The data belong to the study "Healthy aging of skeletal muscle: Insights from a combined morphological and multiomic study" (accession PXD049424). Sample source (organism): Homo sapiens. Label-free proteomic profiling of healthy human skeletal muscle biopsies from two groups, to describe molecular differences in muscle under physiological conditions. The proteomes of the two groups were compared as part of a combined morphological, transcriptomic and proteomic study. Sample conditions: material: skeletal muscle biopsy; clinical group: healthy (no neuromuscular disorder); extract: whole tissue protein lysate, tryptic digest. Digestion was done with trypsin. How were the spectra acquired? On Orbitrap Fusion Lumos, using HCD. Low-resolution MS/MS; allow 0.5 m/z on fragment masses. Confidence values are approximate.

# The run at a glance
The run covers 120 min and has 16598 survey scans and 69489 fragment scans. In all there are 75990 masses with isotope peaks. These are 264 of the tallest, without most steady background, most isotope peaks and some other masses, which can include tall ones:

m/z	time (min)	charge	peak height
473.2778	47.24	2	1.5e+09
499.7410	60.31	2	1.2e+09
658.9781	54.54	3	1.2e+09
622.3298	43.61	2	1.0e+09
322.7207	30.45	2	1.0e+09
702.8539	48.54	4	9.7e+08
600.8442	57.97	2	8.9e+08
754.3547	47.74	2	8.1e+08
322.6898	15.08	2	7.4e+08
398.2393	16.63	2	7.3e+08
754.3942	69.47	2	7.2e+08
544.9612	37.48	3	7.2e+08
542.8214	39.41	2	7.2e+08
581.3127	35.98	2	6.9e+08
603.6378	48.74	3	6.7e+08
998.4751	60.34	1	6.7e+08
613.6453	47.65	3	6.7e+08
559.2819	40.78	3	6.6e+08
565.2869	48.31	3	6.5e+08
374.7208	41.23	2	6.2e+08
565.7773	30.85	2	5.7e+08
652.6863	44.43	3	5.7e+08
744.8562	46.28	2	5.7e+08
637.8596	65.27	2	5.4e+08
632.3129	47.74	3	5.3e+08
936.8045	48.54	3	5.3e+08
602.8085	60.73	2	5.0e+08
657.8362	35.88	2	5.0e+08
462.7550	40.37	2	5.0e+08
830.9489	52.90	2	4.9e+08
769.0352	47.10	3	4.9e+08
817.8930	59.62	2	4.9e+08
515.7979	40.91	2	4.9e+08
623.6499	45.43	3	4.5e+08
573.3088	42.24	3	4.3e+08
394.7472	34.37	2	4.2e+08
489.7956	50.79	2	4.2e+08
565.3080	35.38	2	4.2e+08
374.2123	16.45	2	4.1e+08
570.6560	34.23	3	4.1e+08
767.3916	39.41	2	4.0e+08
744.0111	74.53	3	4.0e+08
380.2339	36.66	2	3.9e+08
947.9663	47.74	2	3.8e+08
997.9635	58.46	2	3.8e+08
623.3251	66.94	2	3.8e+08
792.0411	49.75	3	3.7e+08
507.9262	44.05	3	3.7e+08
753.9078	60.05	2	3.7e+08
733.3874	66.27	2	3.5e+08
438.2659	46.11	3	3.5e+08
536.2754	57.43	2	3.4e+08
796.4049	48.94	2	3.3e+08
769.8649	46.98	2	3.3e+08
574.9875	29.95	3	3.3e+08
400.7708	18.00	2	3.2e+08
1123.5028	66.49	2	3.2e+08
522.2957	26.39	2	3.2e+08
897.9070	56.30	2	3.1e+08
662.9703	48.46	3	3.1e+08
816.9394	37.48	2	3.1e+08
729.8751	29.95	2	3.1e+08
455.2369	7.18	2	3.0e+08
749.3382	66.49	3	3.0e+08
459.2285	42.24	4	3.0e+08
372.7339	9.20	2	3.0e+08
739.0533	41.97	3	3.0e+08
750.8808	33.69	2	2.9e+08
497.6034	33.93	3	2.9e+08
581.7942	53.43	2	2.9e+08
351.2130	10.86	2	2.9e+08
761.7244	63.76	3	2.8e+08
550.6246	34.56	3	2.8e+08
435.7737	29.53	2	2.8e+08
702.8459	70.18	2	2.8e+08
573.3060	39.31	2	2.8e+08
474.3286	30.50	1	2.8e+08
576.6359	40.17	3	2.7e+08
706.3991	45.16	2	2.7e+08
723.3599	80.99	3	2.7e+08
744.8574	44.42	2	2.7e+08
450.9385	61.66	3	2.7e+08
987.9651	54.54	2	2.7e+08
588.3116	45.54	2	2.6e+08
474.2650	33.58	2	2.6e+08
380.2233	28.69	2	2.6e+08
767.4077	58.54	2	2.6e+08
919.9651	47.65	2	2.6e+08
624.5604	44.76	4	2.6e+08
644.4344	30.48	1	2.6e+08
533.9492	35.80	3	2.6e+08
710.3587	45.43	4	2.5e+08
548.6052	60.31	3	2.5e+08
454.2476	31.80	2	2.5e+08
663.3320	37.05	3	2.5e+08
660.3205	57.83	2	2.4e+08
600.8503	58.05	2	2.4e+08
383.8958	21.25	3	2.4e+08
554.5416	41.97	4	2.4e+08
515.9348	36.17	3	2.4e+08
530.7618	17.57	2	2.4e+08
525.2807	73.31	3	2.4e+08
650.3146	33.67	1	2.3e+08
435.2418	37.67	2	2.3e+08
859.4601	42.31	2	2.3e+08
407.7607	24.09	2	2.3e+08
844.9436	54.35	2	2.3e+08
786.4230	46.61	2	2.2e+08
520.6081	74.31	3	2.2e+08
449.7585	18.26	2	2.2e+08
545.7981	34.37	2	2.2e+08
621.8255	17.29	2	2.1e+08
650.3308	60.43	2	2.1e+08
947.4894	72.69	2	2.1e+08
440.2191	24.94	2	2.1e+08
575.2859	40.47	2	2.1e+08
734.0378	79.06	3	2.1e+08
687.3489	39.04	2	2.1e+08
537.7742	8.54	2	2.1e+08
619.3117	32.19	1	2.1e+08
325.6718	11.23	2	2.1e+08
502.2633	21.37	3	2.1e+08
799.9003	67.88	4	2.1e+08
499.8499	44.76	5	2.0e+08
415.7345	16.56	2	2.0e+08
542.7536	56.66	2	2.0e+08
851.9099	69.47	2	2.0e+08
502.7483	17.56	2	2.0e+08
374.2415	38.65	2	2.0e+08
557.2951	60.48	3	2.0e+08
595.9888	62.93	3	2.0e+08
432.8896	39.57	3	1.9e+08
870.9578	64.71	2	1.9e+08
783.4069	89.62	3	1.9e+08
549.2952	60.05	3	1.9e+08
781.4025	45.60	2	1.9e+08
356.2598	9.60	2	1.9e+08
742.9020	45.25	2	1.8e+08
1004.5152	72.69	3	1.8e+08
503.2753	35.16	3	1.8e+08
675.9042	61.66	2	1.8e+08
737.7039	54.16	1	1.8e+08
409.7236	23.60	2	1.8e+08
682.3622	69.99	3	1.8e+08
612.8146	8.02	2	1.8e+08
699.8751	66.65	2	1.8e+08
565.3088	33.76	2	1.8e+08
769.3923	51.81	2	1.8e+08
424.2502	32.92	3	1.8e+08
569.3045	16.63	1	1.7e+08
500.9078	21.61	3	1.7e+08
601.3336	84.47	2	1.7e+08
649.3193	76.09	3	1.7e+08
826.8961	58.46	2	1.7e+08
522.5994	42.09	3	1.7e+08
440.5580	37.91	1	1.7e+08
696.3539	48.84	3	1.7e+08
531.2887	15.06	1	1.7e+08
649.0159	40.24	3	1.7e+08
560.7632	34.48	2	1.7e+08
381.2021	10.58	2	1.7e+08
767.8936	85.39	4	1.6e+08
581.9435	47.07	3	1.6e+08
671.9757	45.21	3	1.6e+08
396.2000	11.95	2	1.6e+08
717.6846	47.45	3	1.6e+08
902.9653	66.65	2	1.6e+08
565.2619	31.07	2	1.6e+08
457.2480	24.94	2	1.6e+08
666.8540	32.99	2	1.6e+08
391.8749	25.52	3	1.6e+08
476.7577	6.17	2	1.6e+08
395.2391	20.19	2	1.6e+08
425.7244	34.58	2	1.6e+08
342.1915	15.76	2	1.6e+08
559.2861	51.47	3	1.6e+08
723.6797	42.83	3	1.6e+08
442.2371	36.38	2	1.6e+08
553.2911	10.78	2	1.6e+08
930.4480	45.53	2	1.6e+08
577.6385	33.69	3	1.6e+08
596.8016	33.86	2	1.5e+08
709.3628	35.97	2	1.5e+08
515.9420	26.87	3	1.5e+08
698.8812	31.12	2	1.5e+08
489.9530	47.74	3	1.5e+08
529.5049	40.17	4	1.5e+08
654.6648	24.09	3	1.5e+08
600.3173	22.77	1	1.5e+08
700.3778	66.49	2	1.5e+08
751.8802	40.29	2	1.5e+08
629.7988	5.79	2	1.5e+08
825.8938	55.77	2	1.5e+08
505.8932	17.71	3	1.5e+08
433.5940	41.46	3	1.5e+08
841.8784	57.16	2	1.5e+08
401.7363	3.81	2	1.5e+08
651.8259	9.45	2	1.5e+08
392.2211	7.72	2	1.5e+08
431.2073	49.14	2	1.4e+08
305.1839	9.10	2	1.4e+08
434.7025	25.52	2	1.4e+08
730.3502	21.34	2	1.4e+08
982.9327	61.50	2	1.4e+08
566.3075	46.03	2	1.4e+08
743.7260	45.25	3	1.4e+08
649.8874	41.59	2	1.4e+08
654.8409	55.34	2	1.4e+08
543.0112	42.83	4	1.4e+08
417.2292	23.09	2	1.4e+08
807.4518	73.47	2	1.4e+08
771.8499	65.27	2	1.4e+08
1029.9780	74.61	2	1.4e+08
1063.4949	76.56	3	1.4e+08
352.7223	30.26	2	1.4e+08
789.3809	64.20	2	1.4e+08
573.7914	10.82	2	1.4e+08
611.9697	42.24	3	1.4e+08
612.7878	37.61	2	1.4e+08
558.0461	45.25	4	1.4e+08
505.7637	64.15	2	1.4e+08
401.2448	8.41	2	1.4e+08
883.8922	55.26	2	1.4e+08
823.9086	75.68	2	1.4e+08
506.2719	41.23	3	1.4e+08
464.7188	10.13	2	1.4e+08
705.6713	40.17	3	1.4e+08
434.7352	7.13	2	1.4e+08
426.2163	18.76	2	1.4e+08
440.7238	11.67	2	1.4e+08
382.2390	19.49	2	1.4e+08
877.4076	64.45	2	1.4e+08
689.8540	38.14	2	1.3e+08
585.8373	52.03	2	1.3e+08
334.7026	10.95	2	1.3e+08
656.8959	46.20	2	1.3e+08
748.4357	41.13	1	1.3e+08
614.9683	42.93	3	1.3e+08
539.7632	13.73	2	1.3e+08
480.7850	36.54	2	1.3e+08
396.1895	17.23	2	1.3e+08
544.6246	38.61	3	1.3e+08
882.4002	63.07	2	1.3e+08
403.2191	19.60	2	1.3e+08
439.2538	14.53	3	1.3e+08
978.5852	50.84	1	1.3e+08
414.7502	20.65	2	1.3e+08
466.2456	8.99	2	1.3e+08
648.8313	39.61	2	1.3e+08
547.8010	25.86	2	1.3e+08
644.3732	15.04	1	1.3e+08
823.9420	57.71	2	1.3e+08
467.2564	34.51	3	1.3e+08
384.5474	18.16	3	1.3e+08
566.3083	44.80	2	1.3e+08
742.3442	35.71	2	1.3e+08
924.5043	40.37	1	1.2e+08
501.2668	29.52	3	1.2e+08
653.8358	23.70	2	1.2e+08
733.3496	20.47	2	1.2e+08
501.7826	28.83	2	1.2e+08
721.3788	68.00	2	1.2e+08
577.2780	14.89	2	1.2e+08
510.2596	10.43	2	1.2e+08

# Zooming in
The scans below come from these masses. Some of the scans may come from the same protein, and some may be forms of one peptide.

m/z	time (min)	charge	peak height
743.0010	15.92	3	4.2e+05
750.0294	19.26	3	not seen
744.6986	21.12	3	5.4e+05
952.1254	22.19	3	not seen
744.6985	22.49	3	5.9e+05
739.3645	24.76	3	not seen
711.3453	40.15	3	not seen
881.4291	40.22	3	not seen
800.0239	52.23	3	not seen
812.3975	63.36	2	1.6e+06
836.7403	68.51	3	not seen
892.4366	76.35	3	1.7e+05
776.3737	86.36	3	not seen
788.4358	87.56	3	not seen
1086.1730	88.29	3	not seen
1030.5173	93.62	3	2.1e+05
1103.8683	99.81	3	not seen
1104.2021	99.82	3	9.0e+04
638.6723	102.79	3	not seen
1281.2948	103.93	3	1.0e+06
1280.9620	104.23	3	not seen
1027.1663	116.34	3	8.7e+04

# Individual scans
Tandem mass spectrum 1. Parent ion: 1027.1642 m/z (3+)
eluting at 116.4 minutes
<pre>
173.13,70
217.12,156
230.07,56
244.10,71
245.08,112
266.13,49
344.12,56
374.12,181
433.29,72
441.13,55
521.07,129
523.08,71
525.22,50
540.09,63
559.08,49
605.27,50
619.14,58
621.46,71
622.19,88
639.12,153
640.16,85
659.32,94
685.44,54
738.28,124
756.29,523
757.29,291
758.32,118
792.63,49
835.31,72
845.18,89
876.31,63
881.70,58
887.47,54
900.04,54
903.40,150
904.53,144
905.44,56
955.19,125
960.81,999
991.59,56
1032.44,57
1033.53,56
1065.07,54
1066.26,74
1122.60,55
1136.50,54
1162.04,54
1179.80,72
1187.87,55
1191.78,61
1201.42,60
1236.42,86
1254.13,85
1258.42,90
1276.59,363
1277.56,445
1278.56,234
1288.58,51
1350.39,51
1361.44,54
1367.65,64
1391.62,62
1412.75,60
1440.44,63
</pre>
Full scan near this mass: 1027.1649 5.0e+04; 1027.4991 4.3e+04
Plausible peptides:
* DNNPVVVLENELM[Oxidation]YGVPFEFPPEAQSK as its M+1 isotope 90%
Source protein: Pyruvate dehydrogenase E1 component subunit beta, mitochondrial (PDHB, P11177)
Explained peaks: y4++ or y2-NH3 217.12, b2 230.07, y4 433.29, b4 441.13, b5-NH3 523.08, b5 540.09, b6-NH3 622.19, b6 or y11++ 639.12, y6 659.32, b7 738.28, y7 756.29, y7 13C 757.29, y8 903.40, y9 1032.44, y11 1276.59

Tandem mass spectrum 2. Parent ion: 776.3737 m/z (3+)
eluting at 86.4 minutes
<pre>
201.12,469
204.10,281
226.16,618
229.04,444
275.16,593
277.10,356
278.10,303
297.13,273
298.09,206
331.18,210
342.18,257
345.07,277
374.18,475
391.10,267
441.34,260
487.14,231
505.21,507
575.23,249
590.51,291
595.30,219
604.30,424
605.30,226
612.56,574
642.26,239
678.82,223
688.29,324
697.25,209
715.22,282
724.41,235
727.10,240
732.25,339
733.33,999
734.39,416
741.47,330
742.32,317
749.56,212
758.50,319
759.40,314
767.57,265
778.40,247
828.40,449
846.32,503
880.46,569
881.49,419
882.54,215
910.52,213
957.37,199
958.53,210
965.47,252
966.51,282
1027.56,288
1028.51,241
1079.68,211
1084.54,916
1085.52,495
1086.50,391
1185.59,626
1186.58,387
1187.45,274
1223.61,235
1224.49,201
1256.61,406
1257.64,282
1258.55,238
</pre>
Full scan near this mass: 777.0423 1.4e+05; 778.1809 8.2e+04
Plausible peptides:
* LDIC[Carbamidomethyl]GEGTPQATGFFEVMVAGK 99%
Source protein: Selenoprotein W (SELENOW, P63302)
Explained peaks: a2 201.12, y2 204.10, b2 229.04, y3 275.16, b3 342.18, y4 374.18, y5 505.21, y6 604.30, b6 688.29, b14++ 724.41, y7 733.33, y7 13C 734.39, y14++ 741.47, b8 846.32, y8 880.46, y9 1027.56, y10 1084.54, y10 13C 1085.52, y11 1185.59, y11 13C 1186.58, y12 1256.61, y12 13C 1257.64

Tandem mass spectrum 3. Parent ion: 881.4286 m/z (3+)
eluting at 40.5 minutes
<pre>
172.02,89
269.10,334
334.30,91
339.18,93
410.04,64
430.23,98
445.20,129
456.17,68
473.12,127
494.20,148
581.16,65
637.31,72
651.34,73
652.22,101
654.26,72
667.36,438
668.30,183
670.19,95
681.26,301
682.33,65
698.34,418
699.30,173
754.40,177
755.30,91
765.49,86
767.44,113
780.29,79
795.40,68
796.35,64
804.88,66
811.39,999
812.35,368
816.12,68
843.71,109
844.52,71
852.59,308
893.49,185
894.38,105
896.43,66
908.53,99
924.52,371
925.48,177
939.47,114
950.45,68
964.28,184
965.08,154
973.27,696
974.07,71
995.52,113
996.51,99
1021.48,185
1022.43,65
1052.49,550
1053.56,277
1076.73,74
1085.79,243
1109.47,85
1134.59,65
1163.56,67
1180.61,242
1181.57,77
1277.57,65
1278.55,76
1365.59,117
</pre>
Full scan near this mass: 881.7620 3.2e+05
Plausible peptides:
* GFPGNPGAPGSP[Oxidation]GPAGQQGAIGSP[Oxidation]GPAGPR 30%
* GFPGNPGAP[Oxidation]GSPGPAGQQGAIGSP[Oxidation]GPAGPR 5%
* something else 65%
Localization is not certain.
Source protein: Collagen alpha-1(III) chain (COL3A1, P02461), if the peptide is right
Explained peaks under the best match: y7++ 334.30, a5 445.20, b5-NH3 456.17, b5 473.12, y7 667.36, y7 13C 668.30, b8-NH3 681.26, b8-NH3 13C 682.33, b8 698.34, b8 13C 699.30, y8 754.40, y8 13C 755.30, y17++ 767.44, b9 795.40, y9 811.39, y9 13C 812.35, y19++ 852.59, y20++ 896.43, y10 924.52, y10 13C 925.48, b11 939.47, y22++ 973.27, y11 995.52, b12 or y12 1052.49, y25-H2O++ 1076.73, y25++ 1085.79, b13 1109.47, y13-NH3 1163.56, y13 1180.61, y13 13C 1181.57, b15 1277.57, y15 1365.59

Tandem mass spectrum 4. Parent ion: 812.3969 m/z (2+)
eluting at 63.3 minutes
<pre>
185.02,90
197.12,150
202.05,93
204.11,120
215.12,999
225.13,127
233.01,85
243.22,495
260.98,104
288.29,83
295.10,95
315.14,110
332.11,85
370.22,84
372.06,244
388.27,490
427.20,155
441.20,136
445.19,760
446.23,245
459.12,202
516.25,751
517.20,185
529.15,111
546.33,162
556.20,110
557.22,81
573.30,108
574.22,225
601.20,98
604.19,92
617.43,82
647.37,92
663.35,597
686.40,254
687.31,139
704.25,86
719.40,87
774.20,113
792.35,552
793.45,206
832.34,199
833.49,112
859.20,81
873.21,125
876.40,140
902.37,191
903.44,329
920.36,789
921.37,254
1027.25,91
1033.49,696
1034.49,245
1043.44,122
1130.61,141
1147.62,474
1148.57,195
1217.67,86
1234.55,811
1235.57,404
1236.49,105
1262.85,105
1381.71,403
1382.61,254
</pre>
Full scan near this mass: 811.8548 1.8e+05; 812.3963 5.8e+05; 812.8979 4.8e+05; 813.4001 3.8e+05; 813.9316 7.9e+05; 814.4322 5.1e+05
Plausible peptides:
* ELFSNLQEFAGPSGK 90%
Source protein: Thiol S-methyltransferase TMT1A (TMT1A, Q9H8H3)
Explained peaks: y2 204.11, a2 215.12, b2-H2O 225.13, b2 243.22, y7++ 332.11, y4-H2O 370.22, y4 388.27, y5-H2O 427.20, y5 445.19, y5 13C 446.23, b4-H2O 459.12, y6 516.25, y6 13C 517.20, b5-H2O 573.30, b5-NH3 574.22, y7 663.35, b6-H2O 686.40, b6 704.25, y8 792.35, y8 13C 793.45, b7 832.34, b7 13C 833.49, y9-H2O 902.37, y9-NH3 903.44, y9 920.36, y9 13C 921.37, y10 1033.49, y10 13C 1034.49, y11 1147.62, y11 13C 1148.57, y12 1234.55, y12 13C 1235.57, y13 1381.71, y13 13C 1382.61

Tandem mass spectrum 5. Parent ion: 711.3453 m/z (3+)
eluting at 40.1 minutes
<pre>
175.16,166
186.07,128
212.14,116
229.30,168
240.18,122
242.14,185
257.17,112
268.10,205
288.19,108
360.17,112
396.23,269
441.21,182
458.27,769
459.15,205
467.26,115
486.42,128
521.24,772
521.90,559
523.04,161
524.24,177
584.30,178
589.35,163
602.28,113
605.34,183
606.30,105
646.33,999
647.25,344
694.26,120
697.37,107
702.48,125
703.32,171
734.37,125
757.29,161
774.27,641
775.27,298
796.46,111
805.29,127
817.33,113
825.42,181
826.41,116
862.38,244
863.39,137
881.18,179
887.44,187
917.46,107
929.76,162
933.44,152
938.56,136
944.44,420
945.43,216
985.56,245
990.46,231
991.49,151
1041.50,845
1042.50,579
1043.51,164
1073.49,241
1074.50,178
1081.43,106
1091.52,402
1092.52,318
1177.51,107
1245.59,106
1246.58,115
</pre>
Plausible peptides:
* GAAGPP[Oxidation]GPP[Oxidation]GAAGTPGLQGMPGER 50%
* GAAGP[Oxidation]P[Oxidation]GPPGAAGTPGLQGMPGER 15%
* something else 35%
Localization is not certain.
Source protein: Collagen alpha-1(III) chain (COL3A1, P02461), if the peptide is right
Explained peaks under the best match: y1 175.16, b4 257.17, y4-NH3 441.21, y4 458.27, y4 13C 459.15, b6 467.26, y10++ 521.24, b7 524.24, y5 589.35, y6 646.33, y6 13C 647.25, b9 734.37, y7-NH3 757.29, y7 774.27, y7 13C 775.27, b11 862.38, b11 13C 863.39, y8 887.44, b12 933.44, y20++ 938.56, y9 944.44, y9 13C 945.43, b13 990.46, b13 13C 991.49, y10 1041.50, y10 13C 1042.50, b14-H2O 1073.49, b14-H2O 13C 1074.50, b14 1091.52, b14 13C 1092.52, b16 1245.59

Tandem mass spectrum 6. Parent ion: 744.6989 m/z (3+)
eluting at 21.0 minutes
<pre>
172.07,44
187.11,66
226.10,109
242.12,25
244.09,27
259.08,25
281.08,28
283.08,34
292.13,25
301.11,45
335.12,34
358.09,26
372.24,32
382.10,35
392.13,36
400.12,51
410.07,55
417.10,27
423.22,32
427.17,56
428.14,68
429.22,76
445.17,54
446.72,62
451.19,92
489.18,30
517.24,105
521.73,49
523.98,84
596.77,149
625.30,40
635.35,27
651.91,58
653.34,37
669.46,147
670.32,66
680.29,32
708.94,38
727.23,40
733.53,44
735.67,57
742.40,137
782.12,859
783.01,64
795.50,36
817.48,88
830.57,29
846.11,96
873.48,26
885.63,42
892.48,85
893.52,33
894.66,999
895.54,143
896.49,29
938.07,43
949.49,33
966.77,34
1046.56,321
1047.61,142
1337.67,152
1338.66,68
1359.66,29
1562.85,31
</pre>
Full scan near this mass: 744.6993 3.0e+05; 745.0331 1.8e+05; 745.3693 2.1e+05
Plausible peptides:
* GENGSPGAPGAPGHPGPP[Oxidation]GPVGPAGK 70%
* something else 30%
Source protein: Collagen alpha-1(III) chain (COL3A1, P02461), if the peptide is right
Explained peaks: b3-H2O 283.08, b3 301.11, b4 358.09, y4 372.24, b5-H2O 427.17, b5-NH3 428.14, y5 429.22, b5 445.17, y12++ 523.98, y21+++ 596.77, y7 625.30, b8-NH3 653.34, y15++ 669.46, y17++ 733.53, y18++ 782.12, y19++ 817.48, y20++ 846.11, y10 892.48, y21++ 894.66, y22++ 938.07, y11 949.49, y12 1046.56, y12 13C 1047.61, y15 1337.67, y15 13C 1338.66, y18 1562.85

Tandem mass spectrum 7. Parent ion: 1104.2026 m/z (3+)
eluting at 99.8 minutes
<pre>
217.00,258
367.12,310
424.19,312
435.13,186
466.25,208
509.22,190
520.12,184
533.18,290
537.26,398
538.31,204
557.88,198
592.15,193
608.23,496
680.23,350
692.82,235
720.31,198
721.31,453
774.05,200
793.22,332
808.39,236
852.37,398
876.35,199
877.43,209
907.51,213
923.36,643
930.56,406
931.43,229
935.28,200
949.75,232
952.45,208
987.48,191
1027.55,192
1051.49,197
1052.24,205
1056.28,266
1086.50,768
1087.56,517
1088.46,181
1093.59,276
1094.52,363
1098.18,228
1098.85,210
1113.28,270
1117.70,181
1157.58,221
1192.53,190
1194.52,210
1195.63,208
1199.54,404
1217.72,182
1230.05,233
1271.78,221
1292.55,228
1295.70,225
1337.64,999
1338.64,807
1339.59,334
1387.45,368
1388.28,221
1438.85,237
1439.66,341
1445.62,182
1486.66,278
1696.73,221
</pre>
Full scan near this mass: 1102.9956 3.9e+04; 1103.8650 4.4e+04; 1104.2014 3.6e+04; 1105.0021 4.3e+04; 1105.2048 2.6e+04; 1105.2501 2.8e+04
Plausible peptides:
* DNHGIALMAYISEAQ[Deamidated]EQTPFYHLFSEAVK 45%
* DNHGIALMAYISEAQEQ[Deamidated]TPFYHLFSEAVK 35%
* DNHGIALMAYISEAQEQTPFYHLFSEAVK as its M+1 isotope 5%
Source protein: Ecto-ADP-ribosyltransferase 3 (ART3, Q13508)
Explained peaks under the best match: b3 367.12, b4 424.19, a5 509.22, b5-NH3 520.12, y5 533.18, b5 537.26, b6 608.23, y6 680.23, b7 721.31, y7 793.22, b15++ 808.39, b8 852.37, b9 923.36, y8 930.56, y8 13C 931.43, b18++ 987.48, y18++ 1056.28, b10 1086.50, b10 13C 1087.56, y9 1093.59, precursor-H2O+++ 1098.18, y19++ 1113.28, y20++ 1194.52, b11 1199.54, y21++ 1230.05, y22++ 1295.70, y11 1337.64, y11 13C 1338.64, y24++ 1387.45, b14 1486.66

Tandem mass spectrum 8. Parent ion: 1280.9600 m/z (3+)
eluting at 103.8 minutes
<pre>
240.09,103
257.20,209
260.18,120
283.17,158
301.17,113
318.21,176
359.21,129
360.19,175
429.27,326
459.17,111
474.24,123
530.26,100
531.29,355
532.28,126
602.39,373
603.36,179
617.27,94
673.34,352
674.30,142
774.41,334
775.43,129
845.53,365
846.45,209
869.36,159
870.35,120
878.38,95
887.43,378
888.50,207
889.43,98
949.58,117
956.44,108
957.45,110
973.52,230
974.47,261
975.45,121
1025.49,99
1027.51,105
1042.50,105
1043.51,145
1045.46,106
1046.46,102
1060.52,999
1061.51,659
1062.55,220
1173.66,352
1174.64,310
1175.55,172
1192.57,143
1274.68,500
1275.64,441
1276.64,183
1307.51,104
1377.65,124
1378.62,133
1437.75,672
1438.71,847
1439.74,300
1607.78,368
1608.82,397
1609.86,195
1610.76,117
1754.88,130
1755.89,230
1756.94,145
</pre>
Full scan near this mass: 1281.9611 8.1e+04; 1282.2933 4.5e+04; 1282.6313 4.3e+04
Plausible peptides:
* ATQQPFDVSAFNASYSDSGLFGIYTISQATAAGDVIK 99%
Source protein: Cytochrome b-c1 complex subunit 2, mitochondrial (UQCRC2, P22695)
Explained peaks: y2 260.18, b3-H2O 283.17, b3 301.17, y3 359.21, b4 429.27, y4 474.24, y5 531.29, y5 13C 532.28, y6 602.39, y6 13C 603.36, y7 or b6 673.34, y8 774.41, y8 13C 775.43, y9 845.53, y9 13C 846.45, b8-H2O 869.36, b8 887.43, b8 13C 888.50, b9-H2O 956.44, b9-NH3 957.45, y10 973.52, b9 974.47, b9 13C 975.45, b10-H2O 1027.51, y11-H2O 1042.50, y11-NH3 1043.51, b10 1045.46, y11 1060.52, y11 13C 1061.51, y12 1173.66, y12 13C 1174.64, b11 1192.57, y13 1274.68, y13 13C 1275.64, b13 1377.65, b13 13C 1378.62, y14 1437.75, y16 1607.78, y16 13C 1608.82, y17 1754.88

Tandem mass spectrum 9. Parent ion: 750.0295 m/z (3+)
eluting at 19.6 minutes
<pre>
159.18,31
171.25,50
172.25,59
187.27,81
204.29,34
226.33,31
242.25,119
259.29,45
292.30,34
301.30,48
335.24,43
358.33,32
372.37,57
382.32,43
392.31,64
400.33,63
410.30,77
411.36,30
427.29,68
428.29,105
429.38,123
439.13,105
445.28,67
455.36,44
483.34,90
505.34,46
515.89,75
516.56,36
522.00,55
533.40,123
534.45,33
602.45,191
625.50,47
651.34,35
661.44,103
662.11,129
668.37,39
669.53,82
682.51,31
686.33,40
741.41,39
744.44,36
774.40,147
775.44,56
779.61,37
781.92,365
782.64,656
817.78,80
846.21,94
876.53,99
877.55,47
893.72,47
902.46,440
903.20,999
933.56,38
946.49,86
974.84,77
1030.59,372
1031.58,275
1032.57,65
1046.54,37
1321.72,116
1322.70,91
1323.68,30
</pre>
Plausible peptides:
* GENGSP[Oxidation]GAP[Oxidation]GAPGHPGPPGPVGPAGK 60%
* GENGSP[Oxidation]GAPGAP[Oxidation]GHPGPPGPVGPAGK 10%
* something else 30%
Localization is not certain.
Source protein: Collagen alpha-1(III) chain (COL3A1, P02461), if the peptide is right
Explained peaks under the best match: a2 159.18, y2 204.29, y4 372.37, y5 429.38, y10++ 439.13, b5 445.28, y21+++ 602.45, y7 625.50, y15++ 661.44, b8-H2O 668.37, y8 682.51, b8 686.33, y9 779.61, y18++ 781.92, y19++ 817.78, y20++ 846.21, y10 876.53, y10 13C 877.55, y21++ 902.46, y11 933.56, y12 1030.59, y15 1321.72, y15 13C 1322.70

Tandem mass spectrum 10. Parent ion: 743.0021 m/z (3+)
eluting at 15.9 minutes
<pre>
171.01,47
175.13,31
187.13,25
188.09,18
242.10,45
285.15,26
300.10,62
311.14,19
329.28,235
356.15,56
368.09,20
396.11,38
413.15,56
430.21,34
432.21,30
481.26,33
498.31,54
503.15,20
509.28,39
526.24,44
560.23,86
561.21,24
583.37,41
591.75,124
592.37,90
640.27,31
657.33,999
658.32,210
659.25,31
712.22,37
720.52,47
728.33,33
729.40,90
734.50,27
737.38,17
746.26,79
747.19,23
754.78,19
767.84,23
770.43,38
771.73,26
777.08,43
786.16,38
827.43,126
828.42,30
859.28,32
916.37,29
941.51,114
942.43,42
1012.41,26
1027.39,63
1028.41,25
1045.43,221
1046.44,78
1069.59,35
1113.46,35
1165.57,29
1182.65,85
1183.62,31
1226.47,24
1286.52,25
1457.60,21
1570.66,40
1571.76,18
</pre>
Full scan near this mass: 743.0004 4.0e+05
Plausible peptides:
* GEDGKDGSP[Oxidation]GEP[Oxidation]GANGLPGAAGER 90%
Source protein: Collagen alpha-1(III) chain (COL3A1, P02461)
Explained peaks: y1 175.13, b2 187.13, y7++ 329.28, b9++ 430.21, y4 432.21, y5 503.15, y12-H2O++ 526.24, y6 560.23, y6 13C 561.21, y13++ 591.75, y7-NH3 640.27, y7 657.33, y7 13C 658.32, b8-H2O 728.33, b16++ 729.40, b8 746.26, b8 13C 747.19, y8 770.43, y9 827.43, y9 13C 828.42, b9 859.28, b10 916.37, y10 941.51, y10 13C 942.43, b11-H2O 1027.39, b11 1045.43, b11 13C 1046.44, y12 1069.59, y13-NH3 1165.57, y13 1182.65, y13 13C 1183.62, b14 1286.52, b16 1457.60, b17 1570.66, b17 13C 1571.76

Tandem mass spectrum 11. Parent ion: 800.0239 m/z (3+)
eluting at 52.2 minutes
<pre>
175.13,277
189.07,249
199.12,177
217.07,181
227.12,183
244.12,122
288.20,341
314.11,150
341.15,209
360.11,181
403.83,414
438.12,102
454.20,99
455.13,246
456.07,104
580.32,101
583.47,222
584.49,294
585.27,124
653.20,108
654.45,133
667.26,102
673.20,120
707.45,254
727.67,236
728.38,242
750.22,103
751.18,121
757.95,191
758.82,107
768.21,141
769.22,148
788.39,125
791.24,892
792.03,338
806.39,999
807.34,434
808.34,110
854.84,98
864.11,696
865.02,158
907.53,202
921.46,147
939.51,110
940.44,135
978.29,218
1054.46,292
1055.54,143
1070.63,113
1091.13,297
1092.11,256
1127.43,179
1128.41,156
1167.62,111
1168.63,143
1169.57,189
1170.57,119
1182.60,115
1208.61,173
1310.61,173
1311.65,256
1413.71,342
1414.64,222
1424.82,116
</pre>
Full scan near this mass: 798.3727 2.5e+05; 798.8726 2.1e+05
Plausible peptides:
* DTPENN[Deamidated]PDTPFDFTPENYKR 50%
* DTPENNPDTPFDFTPENYKR as its M+1 isotope 30%
* DTPEN[Deamidated]NPDTPFDFTPENYKR 10%
Source protein: NADH dehydrogenase [ubiquinone] flavoprotein 2, mitochondrial (NDUFV2, P19404)
Explained peaks under the best match: y1 175.13, a2 189.07, b2-H2O 199.12, b2 217.07, b3 314.11, y6++ 403.83, y7++ 454.20, y4 580.32, y11++ 707.45, y12++ 757.95, b7 769.22, y6 806.39, y6 13C 807.34, y14++ 864.11, y7 907.53, y15++ 921.46, y8 1054.46, y8 13C 1055.54, y9 1169.57, y9 13C 1170.57, y11 1413.71, y11 13C 1414.64

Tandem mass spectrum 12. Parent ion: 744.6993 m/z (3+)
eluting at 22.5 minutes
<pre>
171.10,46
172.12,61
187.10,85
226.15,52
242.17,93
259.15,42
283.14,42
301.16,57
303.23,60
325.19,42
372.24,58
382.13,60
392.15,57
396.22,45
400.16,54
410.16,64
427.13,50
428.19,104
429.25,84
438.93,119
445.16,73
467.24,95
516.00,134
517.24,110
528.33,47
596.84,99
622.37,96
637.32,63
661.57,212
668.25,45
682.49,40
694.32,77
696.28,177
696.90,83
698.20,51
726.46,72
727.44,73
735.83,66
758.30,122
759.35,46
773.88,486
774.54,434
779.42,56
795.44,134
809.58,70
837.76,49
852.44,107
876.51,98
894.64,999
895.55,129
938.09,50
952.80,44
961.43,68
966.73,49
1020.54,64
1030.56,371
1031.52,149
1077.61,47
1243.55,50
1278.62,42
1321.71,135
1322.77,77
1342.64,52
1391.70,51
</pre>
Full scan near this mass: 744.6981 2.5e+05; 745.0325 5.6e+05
Plausible peptides:
* GENGSP[Oxidation]GAPGAPGHPGPPGPVGPAGK 75%
* something else 25%
Source protein: Collagen alpha-1(III) chain (COL3A1, P02461), if the peptide is right
Explained peaks: b2 187.10, b3-H2O 283.14, b3 301.16, y4 372.24, b5-H2O 427.13, b5-NH3 428.19, y5 429.25, y10++ 438.93, b5 445.16, y11++ 467.24, y12++ 516.00, y6 528.33, y21+++ 596.84, y15++ 661.57, b8-H2O 668.25, y8 682.49, y16++ 696.90, b17++ 727.44, y18++ 773.88, y9 779.42, b19-H2O++ 795.44, y19++ 809.58, y10 876.51, y21++ 894.64, y22++ 938.09, y23++ 966.73, y12 1030.56, y12 13C 1031.52, y15 1321.71, y15 13C 1322.77

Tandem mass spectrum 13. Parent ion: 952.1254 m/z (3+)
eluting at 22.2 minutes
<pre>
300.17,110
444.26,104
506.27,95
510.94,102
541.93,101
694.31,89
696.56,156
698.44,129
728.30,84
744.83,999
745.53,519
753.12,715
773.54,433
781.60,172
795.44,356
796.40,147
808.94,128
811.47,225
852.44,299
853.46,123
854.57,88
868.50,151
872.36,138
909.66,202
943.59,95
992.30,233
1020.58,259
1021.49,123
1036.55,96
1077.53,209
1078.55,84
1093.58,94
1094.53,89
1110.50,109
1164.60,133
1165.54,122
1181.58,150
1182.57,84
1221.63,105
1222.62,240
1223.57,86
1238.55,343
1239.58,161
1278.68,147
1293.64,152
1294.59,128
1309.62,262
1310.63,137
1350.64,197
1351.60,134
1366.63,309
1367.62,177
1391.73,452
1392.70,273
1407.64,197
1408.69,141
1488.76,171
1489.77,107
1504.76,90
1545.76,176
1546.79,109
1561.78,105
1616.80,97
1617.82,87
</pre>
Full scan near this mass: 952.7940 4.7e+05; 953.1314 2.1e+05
Plausible peptides:
* GAP[Oxidation]GEKGEGGP[Oxidation]P[Oxidation]GVAGPP[Oxidation]GGSGPAGPP[Oxidation]GPQGVK 35%
* something else 65%
Source protein: Collagen alpha-1(III) chain (COL3A1, P02461), if the peptide is right
Explained peaks: y11++ 510.94, b12++ 541.93, y16++ 696.56, y7 698.44, y17++ 744.83, y18++ 773.54, y8 795.44, y8 13C 796.40, y9 852.44, y9 13C 853.46, y22++ 943.59, y11 1020.58, y11 13C 1021.49, y12 1077.53, y12 13C 1078.55, y13 1164.60, y13 13C 1165.54, y14 1221.63, b14 1238.55, b14 13C 1239.58, y15 1278.68, b15 1309.62, b15 13C 1310.63, b16 1366.63, b16 13C 1367.62, y16 1391.73, y16 13C 1392.70, y17 1488.76, y17 13C 1489.77, y18 1545.76, y18 13C 1546.79, y19 1616.80, y19 13C 1617.82

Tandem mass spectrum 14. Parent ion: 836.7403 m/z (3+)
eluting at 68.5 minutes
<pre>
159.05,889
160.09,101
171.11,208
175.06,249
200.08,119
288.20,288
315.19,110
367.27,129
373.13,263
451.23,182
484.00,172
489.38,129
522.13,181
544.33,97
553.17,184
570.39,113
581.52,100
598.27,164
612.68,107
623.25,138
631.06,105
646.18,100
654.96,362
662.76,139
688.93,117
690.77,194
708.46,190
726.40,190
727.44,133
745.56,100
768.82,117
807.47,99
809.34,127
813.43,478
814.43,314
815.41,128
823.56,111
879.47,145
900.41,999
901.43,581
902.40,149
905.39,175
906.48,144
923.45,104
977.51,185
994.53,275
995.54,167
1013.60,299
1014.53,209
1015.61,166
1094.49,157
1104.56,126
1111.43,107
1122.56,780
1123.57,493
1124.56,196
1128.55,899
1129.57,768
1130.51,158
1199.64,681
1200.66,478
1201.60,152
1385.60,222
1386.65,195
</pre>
Plausible peptides:
* AVTLHDQGTAQWADLSSQFYLR as its M+1 isotope 30%
* AVTLHDQGTAQ[Deamidated]WADLSSQFYLR 25%
* AVTLHDQ[Deamidated]GTAQWADLSSQFYLR 15%
* AVTLHDQGTAQWADLSSQ[Deamidated]FYLR 10%
* something else 20%
Source protein: Ubiquitin-like modifier-activating enzyme 1 (UBA1, P22314), if the peptide is right
Explained peaks under the best match: Imm-W 159.05, b2 171.11, y1 175.06, y2 288.20, b4-H2O 367.27, y3 451.23, y4 598.27, b12++ 654.96, y18+++ or y5-H2O 708.46, y5 726.40, y6 813.43, y6 13C 814.43, y7 900.41, y7 13C 901.43, b9-H2O 905.39, b9 923.45, b10-NH3 977.51, b10 994.53, y8 1013.60, y8 13C 1014.53, b11-H2O 1104.56, b11 1122.56, b11 13C 1123.57, y9 1128.55, y9 13C 1129.57, y10 1199.64, y10 13C 1200.66, y11 1385.60, y11 13C 1386.65

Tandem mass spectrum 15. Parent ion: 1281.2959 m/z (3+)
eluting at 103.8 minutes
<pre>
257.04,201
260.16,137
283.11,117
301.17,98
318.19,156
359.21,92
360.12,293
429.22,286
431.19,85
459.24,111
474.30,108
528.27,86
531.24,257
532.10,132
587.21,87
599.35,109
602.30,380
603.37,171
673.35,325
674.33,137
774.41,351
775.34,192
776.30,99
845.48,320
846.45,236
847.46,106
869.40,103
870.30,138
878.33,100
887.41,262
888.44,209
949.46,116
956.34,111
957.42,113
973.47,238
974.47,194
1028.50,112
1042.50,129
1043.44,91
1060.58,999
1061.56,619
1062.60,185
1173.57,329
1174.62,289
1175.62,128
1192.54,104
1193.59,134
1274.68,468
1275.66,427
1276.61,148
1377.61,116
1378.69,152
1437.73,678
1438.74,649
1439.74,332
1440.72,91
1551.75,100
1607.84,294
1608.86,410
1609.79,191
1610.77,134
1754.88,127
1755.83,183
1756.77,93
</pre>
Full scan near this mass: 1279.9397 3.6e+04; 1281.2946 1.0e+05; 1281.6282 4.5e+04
Plausible peptides:
* ATQQPFDVSAFNASYSDSGLFGIYTISQATAAGDVIK as its M+1 isotope 90%
Source protein: Cytochrome b-c1 complex subunit 2, mitochondrial (UQCRC2, P22695)
Explained peaks: y2 260.16, b3-H2O 283.11, b3 301.17, y3 359.21, b4 429.22, y4 474.30, y5 531.24, y12++ 587.21, y6 602.30, y6 13C 603.37, y7 or b6 673.35, y8 774.41, y8 13C 775.34, y9 845.48, b8-H2O 869.40, b8-NH3 870.30, b8 887.41, b9-NH3 957.42, y10 973.47, b10-NH3 1028.50, y11-H2O 1042.50, y11-H2O 13C 1043.44, y11 1060.58, y11 13C 1061.56, y12 1173.57, y12 13C 1174.62, b11 1192.54, b23-H2O++ 1193.59, y13 1274.68, y13 13C 1275.66, b13 1377.61, y14 1437.73, y14 13C 1438.74, y16 1607.84, y17 1754.88

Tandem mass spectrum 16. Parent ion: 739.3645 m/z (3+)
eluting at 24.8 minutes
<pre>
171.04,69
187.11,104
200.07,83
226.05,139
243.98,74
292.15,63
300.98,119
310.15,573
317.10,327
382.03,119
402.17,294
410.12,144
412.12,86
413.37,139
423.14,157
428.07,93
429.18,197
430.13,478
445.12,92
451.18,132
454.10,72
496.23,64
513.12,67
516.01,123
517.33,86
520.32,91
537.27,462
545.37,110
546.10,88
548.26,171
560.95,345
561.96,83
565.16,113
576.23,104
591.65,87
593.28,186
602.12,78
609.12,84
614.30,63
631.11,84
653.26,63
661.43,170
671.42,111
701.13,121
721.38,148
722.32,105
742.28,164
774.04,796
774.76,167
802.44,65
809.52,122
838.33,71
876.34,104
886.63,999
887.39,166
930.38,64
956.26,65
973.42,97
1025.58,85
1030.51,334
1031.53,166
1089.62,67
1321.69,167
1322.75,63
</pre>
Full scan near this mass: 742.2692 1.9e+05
Plausible peptides:
* GENGSPGAPGAPGHPGPPGPVGPAGK 90%
Source protein: Collagen alpha-1(III) chain (COL3A1, P02461)
Explained peaks: b2 or y2-NH3 187.11, b3 300.98, y5-NH3 412.12, b5-NH3 428.07, y5 429.18, b5 445.12, y12++ or b13-H2O++ 516.01, y21+++ 591.65, b8-NH3 653.26, y15++ 661.43, y18++ 774.04, y19++ 809.52, y20++ 838.33, y10 876.34, y21++ 886.63, y22++ 930.38, y12 1030.51, y12 13C 1031.53, y15 1321.69, y15 13C 1322.75

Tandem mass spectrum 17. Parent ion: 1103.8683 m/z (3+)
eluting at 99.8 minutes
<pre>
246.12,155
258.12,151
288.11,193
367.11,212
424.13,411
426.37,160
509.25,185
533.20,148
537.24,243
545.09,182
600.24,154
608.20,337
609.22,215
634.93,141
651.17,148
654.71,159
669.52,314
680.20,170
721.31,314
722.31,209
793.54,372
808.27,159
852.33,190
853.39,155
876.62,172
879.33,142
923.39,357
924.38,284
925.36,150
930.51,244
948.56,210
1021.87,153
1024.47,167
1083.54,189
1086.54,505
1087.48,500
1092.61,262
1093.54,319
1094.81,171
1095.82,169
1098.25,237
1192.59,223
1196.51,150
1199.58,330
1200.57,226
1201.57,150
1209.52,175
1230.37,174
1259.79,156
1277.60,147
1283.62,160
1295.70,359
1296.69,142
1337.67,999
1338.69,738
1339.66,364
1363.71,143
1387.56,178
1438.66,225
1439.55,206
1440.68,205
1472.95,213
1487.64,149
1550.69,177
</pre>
Plausible peptides:
* DNHGIALMAYISEAQEQTPFYHLFSEAVK 99%
Source protein: Ecto-ADP-ribosyltransferase 3 (ART3, Q13508)
Explained peaks: y2 246.12, b3 367.11, b4 424.13, a5 509.25, y5 533.20, b5 537.24, b11++ 600.24, b6 608.20, y11++ 669.52, y6 680.20, b7 721.31, y7 793.54, b15++ 808.27, b8 852.33, b9 923.39, y8 930.51, b10 1086.54, y9 1093.54, b11 1199.58, b11 13C 1200.57, y11 1337.67, y11 13C 1338.69, y24++ or a13 1387.56, y12 1438.66, y12 13C 1439.55

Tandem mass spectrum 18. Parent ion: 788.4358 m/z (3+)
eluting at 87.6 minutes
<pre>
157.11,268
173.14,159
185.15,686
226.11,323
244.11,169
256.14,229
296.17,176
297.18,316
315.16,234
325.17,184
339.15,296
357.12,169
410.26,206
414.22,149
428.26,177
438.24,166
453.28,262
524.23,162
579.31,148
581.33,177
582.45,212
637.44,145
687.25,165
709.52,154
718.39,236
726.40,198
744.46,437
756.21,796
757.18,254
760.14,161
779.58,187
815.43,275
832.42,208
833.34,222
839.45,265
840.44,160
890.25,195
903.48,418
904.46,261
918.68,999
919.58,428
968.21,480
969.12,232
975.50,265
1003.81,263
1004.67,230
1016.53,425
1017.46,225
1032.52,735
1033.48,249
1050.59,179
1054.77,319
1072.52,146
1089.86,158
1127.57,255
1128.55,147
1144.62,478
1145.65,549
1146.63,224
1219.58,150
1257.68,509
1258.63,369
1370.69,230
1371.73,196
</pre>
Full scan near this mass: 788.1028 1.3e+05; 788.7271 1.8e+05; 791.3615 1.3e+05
Plausible peptides:
* LAATAVGGGFFLLQLANHTGYIK as its M+1 isotope 80%
* LAATAVGGGFFLLQ[Deamidated]LANHTGYIK 10%
* something else 10%
Source protein: FUN14 domain-containing protein 2 (FUNDC2, Q9BWH2)
Explained peaks under the best match: a2 157.11, b2 185.15, b3 256.14, b4-H2O 339.15, b4 357.12, b5-H2O 410.26, b5 428.26, y5 581.33, y6 718.39, y7-NH3 815.43, y7 832.42, y14++ 833.34, y16++ 890.25, y8 903.48, y8 13C 904.46, y17++ 918.68, y18++ 968.21, y19++ 1003.81, y9 1016.53, y9 13C 1017.46, y21++ 1089.86, y10-NH3 1127.57, y10-NH3 13C 1128.55, y10 1144.62, y11 1257.68, y11 13C 1258.63, y12 1370.69, y12 13C 1371.73

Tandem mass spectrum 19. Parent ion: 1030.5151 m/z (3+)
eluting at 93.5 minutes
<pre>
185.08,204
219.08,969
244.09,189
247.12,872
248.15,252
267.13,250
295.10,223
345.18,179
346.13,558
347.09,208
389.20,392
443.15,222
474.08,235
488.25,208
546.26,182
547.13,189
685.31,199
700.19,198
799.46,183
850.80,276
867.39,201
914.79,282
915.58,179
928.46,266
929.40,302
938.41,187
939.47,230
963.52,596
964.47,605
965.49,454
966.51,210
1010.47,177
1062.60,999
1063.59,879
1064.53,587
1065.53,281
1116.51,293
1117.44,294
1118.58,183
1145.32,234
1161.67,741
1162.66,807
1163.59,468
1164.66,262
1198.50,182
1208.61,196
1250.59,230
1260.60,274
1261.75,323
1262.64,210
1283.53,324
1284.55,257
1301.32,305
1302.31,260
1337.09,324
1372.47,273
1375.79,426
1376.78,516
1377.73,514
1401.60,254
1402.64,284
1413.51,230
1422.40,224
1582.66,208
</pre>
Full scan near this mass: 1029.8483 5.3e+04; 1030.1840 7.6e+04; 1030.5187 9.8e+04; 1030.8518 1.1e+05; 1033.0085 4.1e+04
Plausible peptides:
* FVVAAGENMHQVADGSVDVVVCTLVLCSVK 90%
Source protein: Thiol S-methyltransferase TMT1A (TMT1A, Q9H8H3)
Explained peaks: a2 219.08, b2 247.12, b3 346.13, a4 389.20, b5 488.25, y9 965.49, y9 13C 966.51, y10 1064.53, y10 13C 1065.53, y11 1163.59, y11 13C 1164.66, y23++ 1208.61, y12 1262.64, b12 1283.53, b12 13C 1284.55, y25++ 1301.32, y26++ 1337.09, y27++ 1372.47, y13 1377.73, y28++ 1422.40

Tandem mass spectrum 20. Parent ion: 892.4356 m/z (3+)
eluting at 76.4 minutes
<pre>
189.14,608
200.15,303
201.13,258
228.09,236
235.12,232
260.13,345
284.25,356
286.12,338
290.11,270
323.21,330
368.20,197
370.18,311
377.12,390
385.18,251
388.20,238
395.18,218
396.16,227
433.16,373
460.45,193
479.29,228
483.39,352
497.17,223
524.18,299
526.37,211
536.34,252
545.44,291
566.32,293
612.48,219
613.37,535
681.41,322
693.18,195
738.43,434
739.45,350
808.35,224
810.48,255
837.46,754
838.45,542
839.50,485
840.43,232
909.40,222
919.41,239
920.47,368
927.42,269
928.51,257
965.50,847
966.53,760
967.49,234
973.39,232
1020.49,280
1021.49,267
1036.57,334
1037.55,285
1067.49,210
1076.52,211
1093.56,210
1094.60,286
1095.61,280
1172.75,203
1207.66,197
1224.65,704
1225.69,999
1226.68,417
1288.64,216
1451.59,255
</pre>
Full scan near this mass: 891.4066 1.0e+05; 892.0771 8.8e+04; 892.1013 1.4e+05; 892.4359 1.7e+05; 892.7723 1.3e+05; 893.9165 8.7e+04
Plausible peptides:
* FSC[Carbamidomethyl]EPAGGLTSLTEPPKGPGFGVQ[Deamidated]AGL 20%
* FSC[Carbamidomethyl]EPAGGLTSLTEPPKGPGFGVQAGL as its M+1 isotope 10%
* something else 70%
Deamidation and a 13C precursor both add about 1 Da.
Source protein: NADH dehydrogenase [ubiquinone] flavoprotein 2, mitochondrial (NDUFV2, P19404), if the peptide is right
Explained peaks under the best match: y2 189.14, b2 235.12, y3 260.13, b3-H2O 377.12, b3 395.18, b9++ 460.45, b4 524.18, y6 545.44, y13++ 613.37, b9 919.41, b10 1020.49, y23++ 1076.52, b22++ 1094.60, y13 1225.69, y13 13C 1226.68

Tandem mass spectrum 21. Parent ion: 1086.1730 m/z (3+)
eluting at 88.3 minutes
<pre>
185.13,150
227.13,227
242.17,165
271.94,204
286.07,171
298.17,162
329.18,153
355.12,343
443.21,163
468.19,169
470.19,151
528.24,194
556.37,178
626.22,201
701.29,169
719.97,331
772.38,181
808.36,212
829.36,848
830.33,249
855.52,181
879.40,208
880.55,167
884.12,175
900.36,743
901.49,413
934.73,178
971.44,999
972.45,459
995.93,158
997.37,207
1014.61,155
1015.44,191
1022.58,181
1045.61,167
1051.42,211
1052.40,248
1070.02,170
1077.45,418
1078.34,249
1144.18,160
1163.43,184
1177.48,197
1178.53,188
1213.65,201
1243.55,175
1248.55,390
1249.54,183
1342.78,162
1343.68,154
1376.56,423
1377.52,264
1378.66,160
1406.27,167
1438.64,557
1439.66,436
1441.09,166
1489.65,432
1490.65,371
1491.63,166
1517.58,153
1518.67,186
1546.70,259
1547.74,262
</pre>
Plausible peptides:
* DSLGDFIEHYAQLGPSSPEQLAAGAEEGGGPR as its M+1 isotope 40%
* DSLGDFIEHYAQLGPSSPEQ[Deamidated]LAAGAEEGGGPR 35%
* DSLGDFIEHYAQ[Deamidated]LGPSSPEQLAAGAEEGGGPR 5%
* something else 20%
Source protein: Transcriptional regulator protein Pur-beta (PURB, Q96QR8)
Explained peaks under the best match: b3-H2O 298.17, y3 329.18, b4-H2O 355.12, y5 443.21, b5-H2O 470.19, y7 701.29, y15++ 719.97, y8 772.38, y9 829.36, y9 13C 830.33, y18++ 855.52, y19++ 884.12, y10 900.36, y10 13C 901.49, y11 971.44, y11 13C 972.45, b19++ 1022.58, b20-H2O++ 1077.45, b10 1177.48, b11 1248.55, b11 13C 1249.54, b26++ 1342.78, b12 1376.56, b12 13C 1377.52, y15 1438.64, y15 13C 1439.66, b13 1489.65, b13 13C 1490.65, b14 1546.70, b14 13C 1547.74

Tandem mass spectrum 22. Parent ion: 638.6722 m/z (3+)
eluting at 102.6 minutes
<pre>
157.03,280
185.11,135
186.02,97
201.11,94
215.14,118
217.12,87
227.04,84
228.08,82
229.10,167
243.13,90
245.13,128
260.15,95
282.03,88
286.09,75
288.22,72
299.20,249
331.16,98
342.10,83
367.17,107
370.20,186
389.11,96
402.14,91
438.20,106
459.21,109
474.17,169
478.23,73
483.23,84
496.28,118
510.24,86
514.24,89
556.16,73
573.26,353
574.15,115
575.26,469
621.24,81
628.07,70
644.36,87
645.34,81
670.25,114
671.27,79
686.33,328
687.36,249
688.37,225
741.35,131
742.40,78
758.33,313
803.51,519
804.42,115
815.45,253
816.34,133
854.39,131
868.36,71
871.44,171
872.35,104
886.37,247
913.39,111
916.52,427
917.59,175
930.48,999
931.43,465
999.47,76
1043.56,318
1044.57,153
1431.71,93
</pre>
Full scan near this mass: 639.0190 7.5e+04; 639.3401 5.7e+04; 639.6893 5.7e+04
Plausible peptides:
* ALNALCDGLIDELNQALK 99%
Source protein: Enoyl-CoA hydratase, mitochondrial (ECHS1, P30084)
Explained peaks: a2 157.03, b2 185.11, y2-NH3 243.13, y2 260.15, b3-NH3 282.03, b3 299.20, y3 331.16, b4 370.20, y4 459.21, b5 483.23, y5-NH3 556.16, y5 573.26, y5 13C 574.15, y6 686.33, b8-NH3 741.35, b8-NH3 13C 742.40, b8 758.33, y7 815.45, y7 13C 816.34, b9-NH3 854.39, b9 871.44, b9 13C 872.35, y8 930.48, y8 13C 931.43, y9 1043.56, y9 13C 1044.57, y13 1431.71

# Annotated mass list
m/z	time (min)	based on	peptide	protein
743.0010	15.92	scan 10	GEDGKDGSP[Oxidation]GEP[Oxidation]GANGLPGAAGER	COL3A1
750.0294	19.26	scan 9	GENGSP[Oxidation]GAP[Oxidation]GAPGHPGPPGPVGPAGK (uncertain)	COL3A1, if the peptide is right
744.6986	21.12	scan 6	GENGSPGAPGAPGHPGPP[Oxidation]GPVGPAGK (uncertain)	COL3A1, if the peptide is right
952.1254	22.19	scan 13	GAP[Oxidation]GEKGEGGP[Oxidation]P[Oxidation]GVAGPP[Oxidation]GGSGPAGPP[Oxidation]GPQGVK (only a guess)	COL3A1, if the peptide is right
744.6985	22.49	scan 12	GENGSP[Oxidation]GAPGAPGHPGPPGPVGPAGK (uncertain)	COL3A1, if the peptide is right
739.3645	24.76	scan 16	GENGSPGAPGAPGHPGPPGPVGPAGK	COL3A1
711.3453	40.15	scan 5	GAAGPP[Oxidation]GPP[Oxidation]GAAGTPGLQGMPGER (uncertain)	COL3A1, if the peptide is right
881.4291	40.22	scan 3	GFPGNPGAPGSP[Oxidation]GPAGQQGAIGSP[Oxidation]GPAGPR (only a guess)	COL3A1, if the peptide is right
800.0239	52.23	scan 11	DTPENN[Deamidated]PDTPFDFTPENYKR (modification uncertain)	NDUFV2
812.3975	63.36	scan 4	ELFSNLQEFAGPSGK	TMT1A
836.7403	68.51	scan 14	AVTLHDQGTAQWADLSSQFYLR as its M+1 isotope (only a guess)	UBA1, if the peptide is right
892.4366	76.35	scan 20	FSC[Carbamidomethyl]EPAGGLTSLTEPPKGPGFGVQ[Deamidated]AGL (only a guess)	NDUFV2, if the peptide is right
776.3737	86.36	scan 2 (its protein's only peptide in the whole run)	LDIC[Carbamidomethyl]GEGTPQATGFFEVMVAGK	SELENOW (rests on one peptide)
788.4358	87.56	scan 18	LAATAVGGGFFLLQLANHTGYIK as its M+1 isotope (modification uncertain)	FUNDC2
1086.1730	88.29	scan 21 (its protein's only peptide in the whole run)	DSLGDFIEHYAQLGPSSPEQLAAGAEEGGGPR as its M+1 isotope (modification uncertain)	PURB (rests on one peptide)
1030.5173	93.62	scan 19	FVVAAGENMHQVADGSVDVVVCTLVLCSVK	TMT1A
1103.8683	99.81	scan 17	DNHGIALMAYISEAQEQTPFYHLFSEAVK	ART3
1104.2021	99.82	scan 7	DNHGIALMAYISEAQ[Deamidated]EQTPFYHLFSEAVK (modification uncertain)	ART3
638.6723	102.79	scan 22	ALNALCDGLIDELNQALK	ECHS1
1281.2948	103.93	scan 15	ATQQPFDVSAFNASYSDSGLFGIYTISQATAAGDVIK as its M+1 isotope	UQCRC2
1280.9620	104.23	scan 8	ATQQPFDVSAFNASYSDSGLFGIYTISQATAAGDVIK	UQCRC2
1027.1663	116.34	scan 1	DNNPVVVLENELM[Oxidation]YGVPFEFPPEAQSK as its M+1 isotope	PDHB

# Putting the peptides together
- Scans 4 and 19: 2 peptides of Thiol S-methyltransferase TMT1A (TMT1A, Q9H8H3). These scans cover residues 57-71 and 122-151 of its 244 residues.
- Scans 10 and 16: 2 peptides of Collagen alpha-1(III) chain (COL3A1, P02461). These scans cover residues 462-485 and 1035-1060 of its 1466 residues. Scans 3, 5, 6, 9, 12 and 13 may belong here too.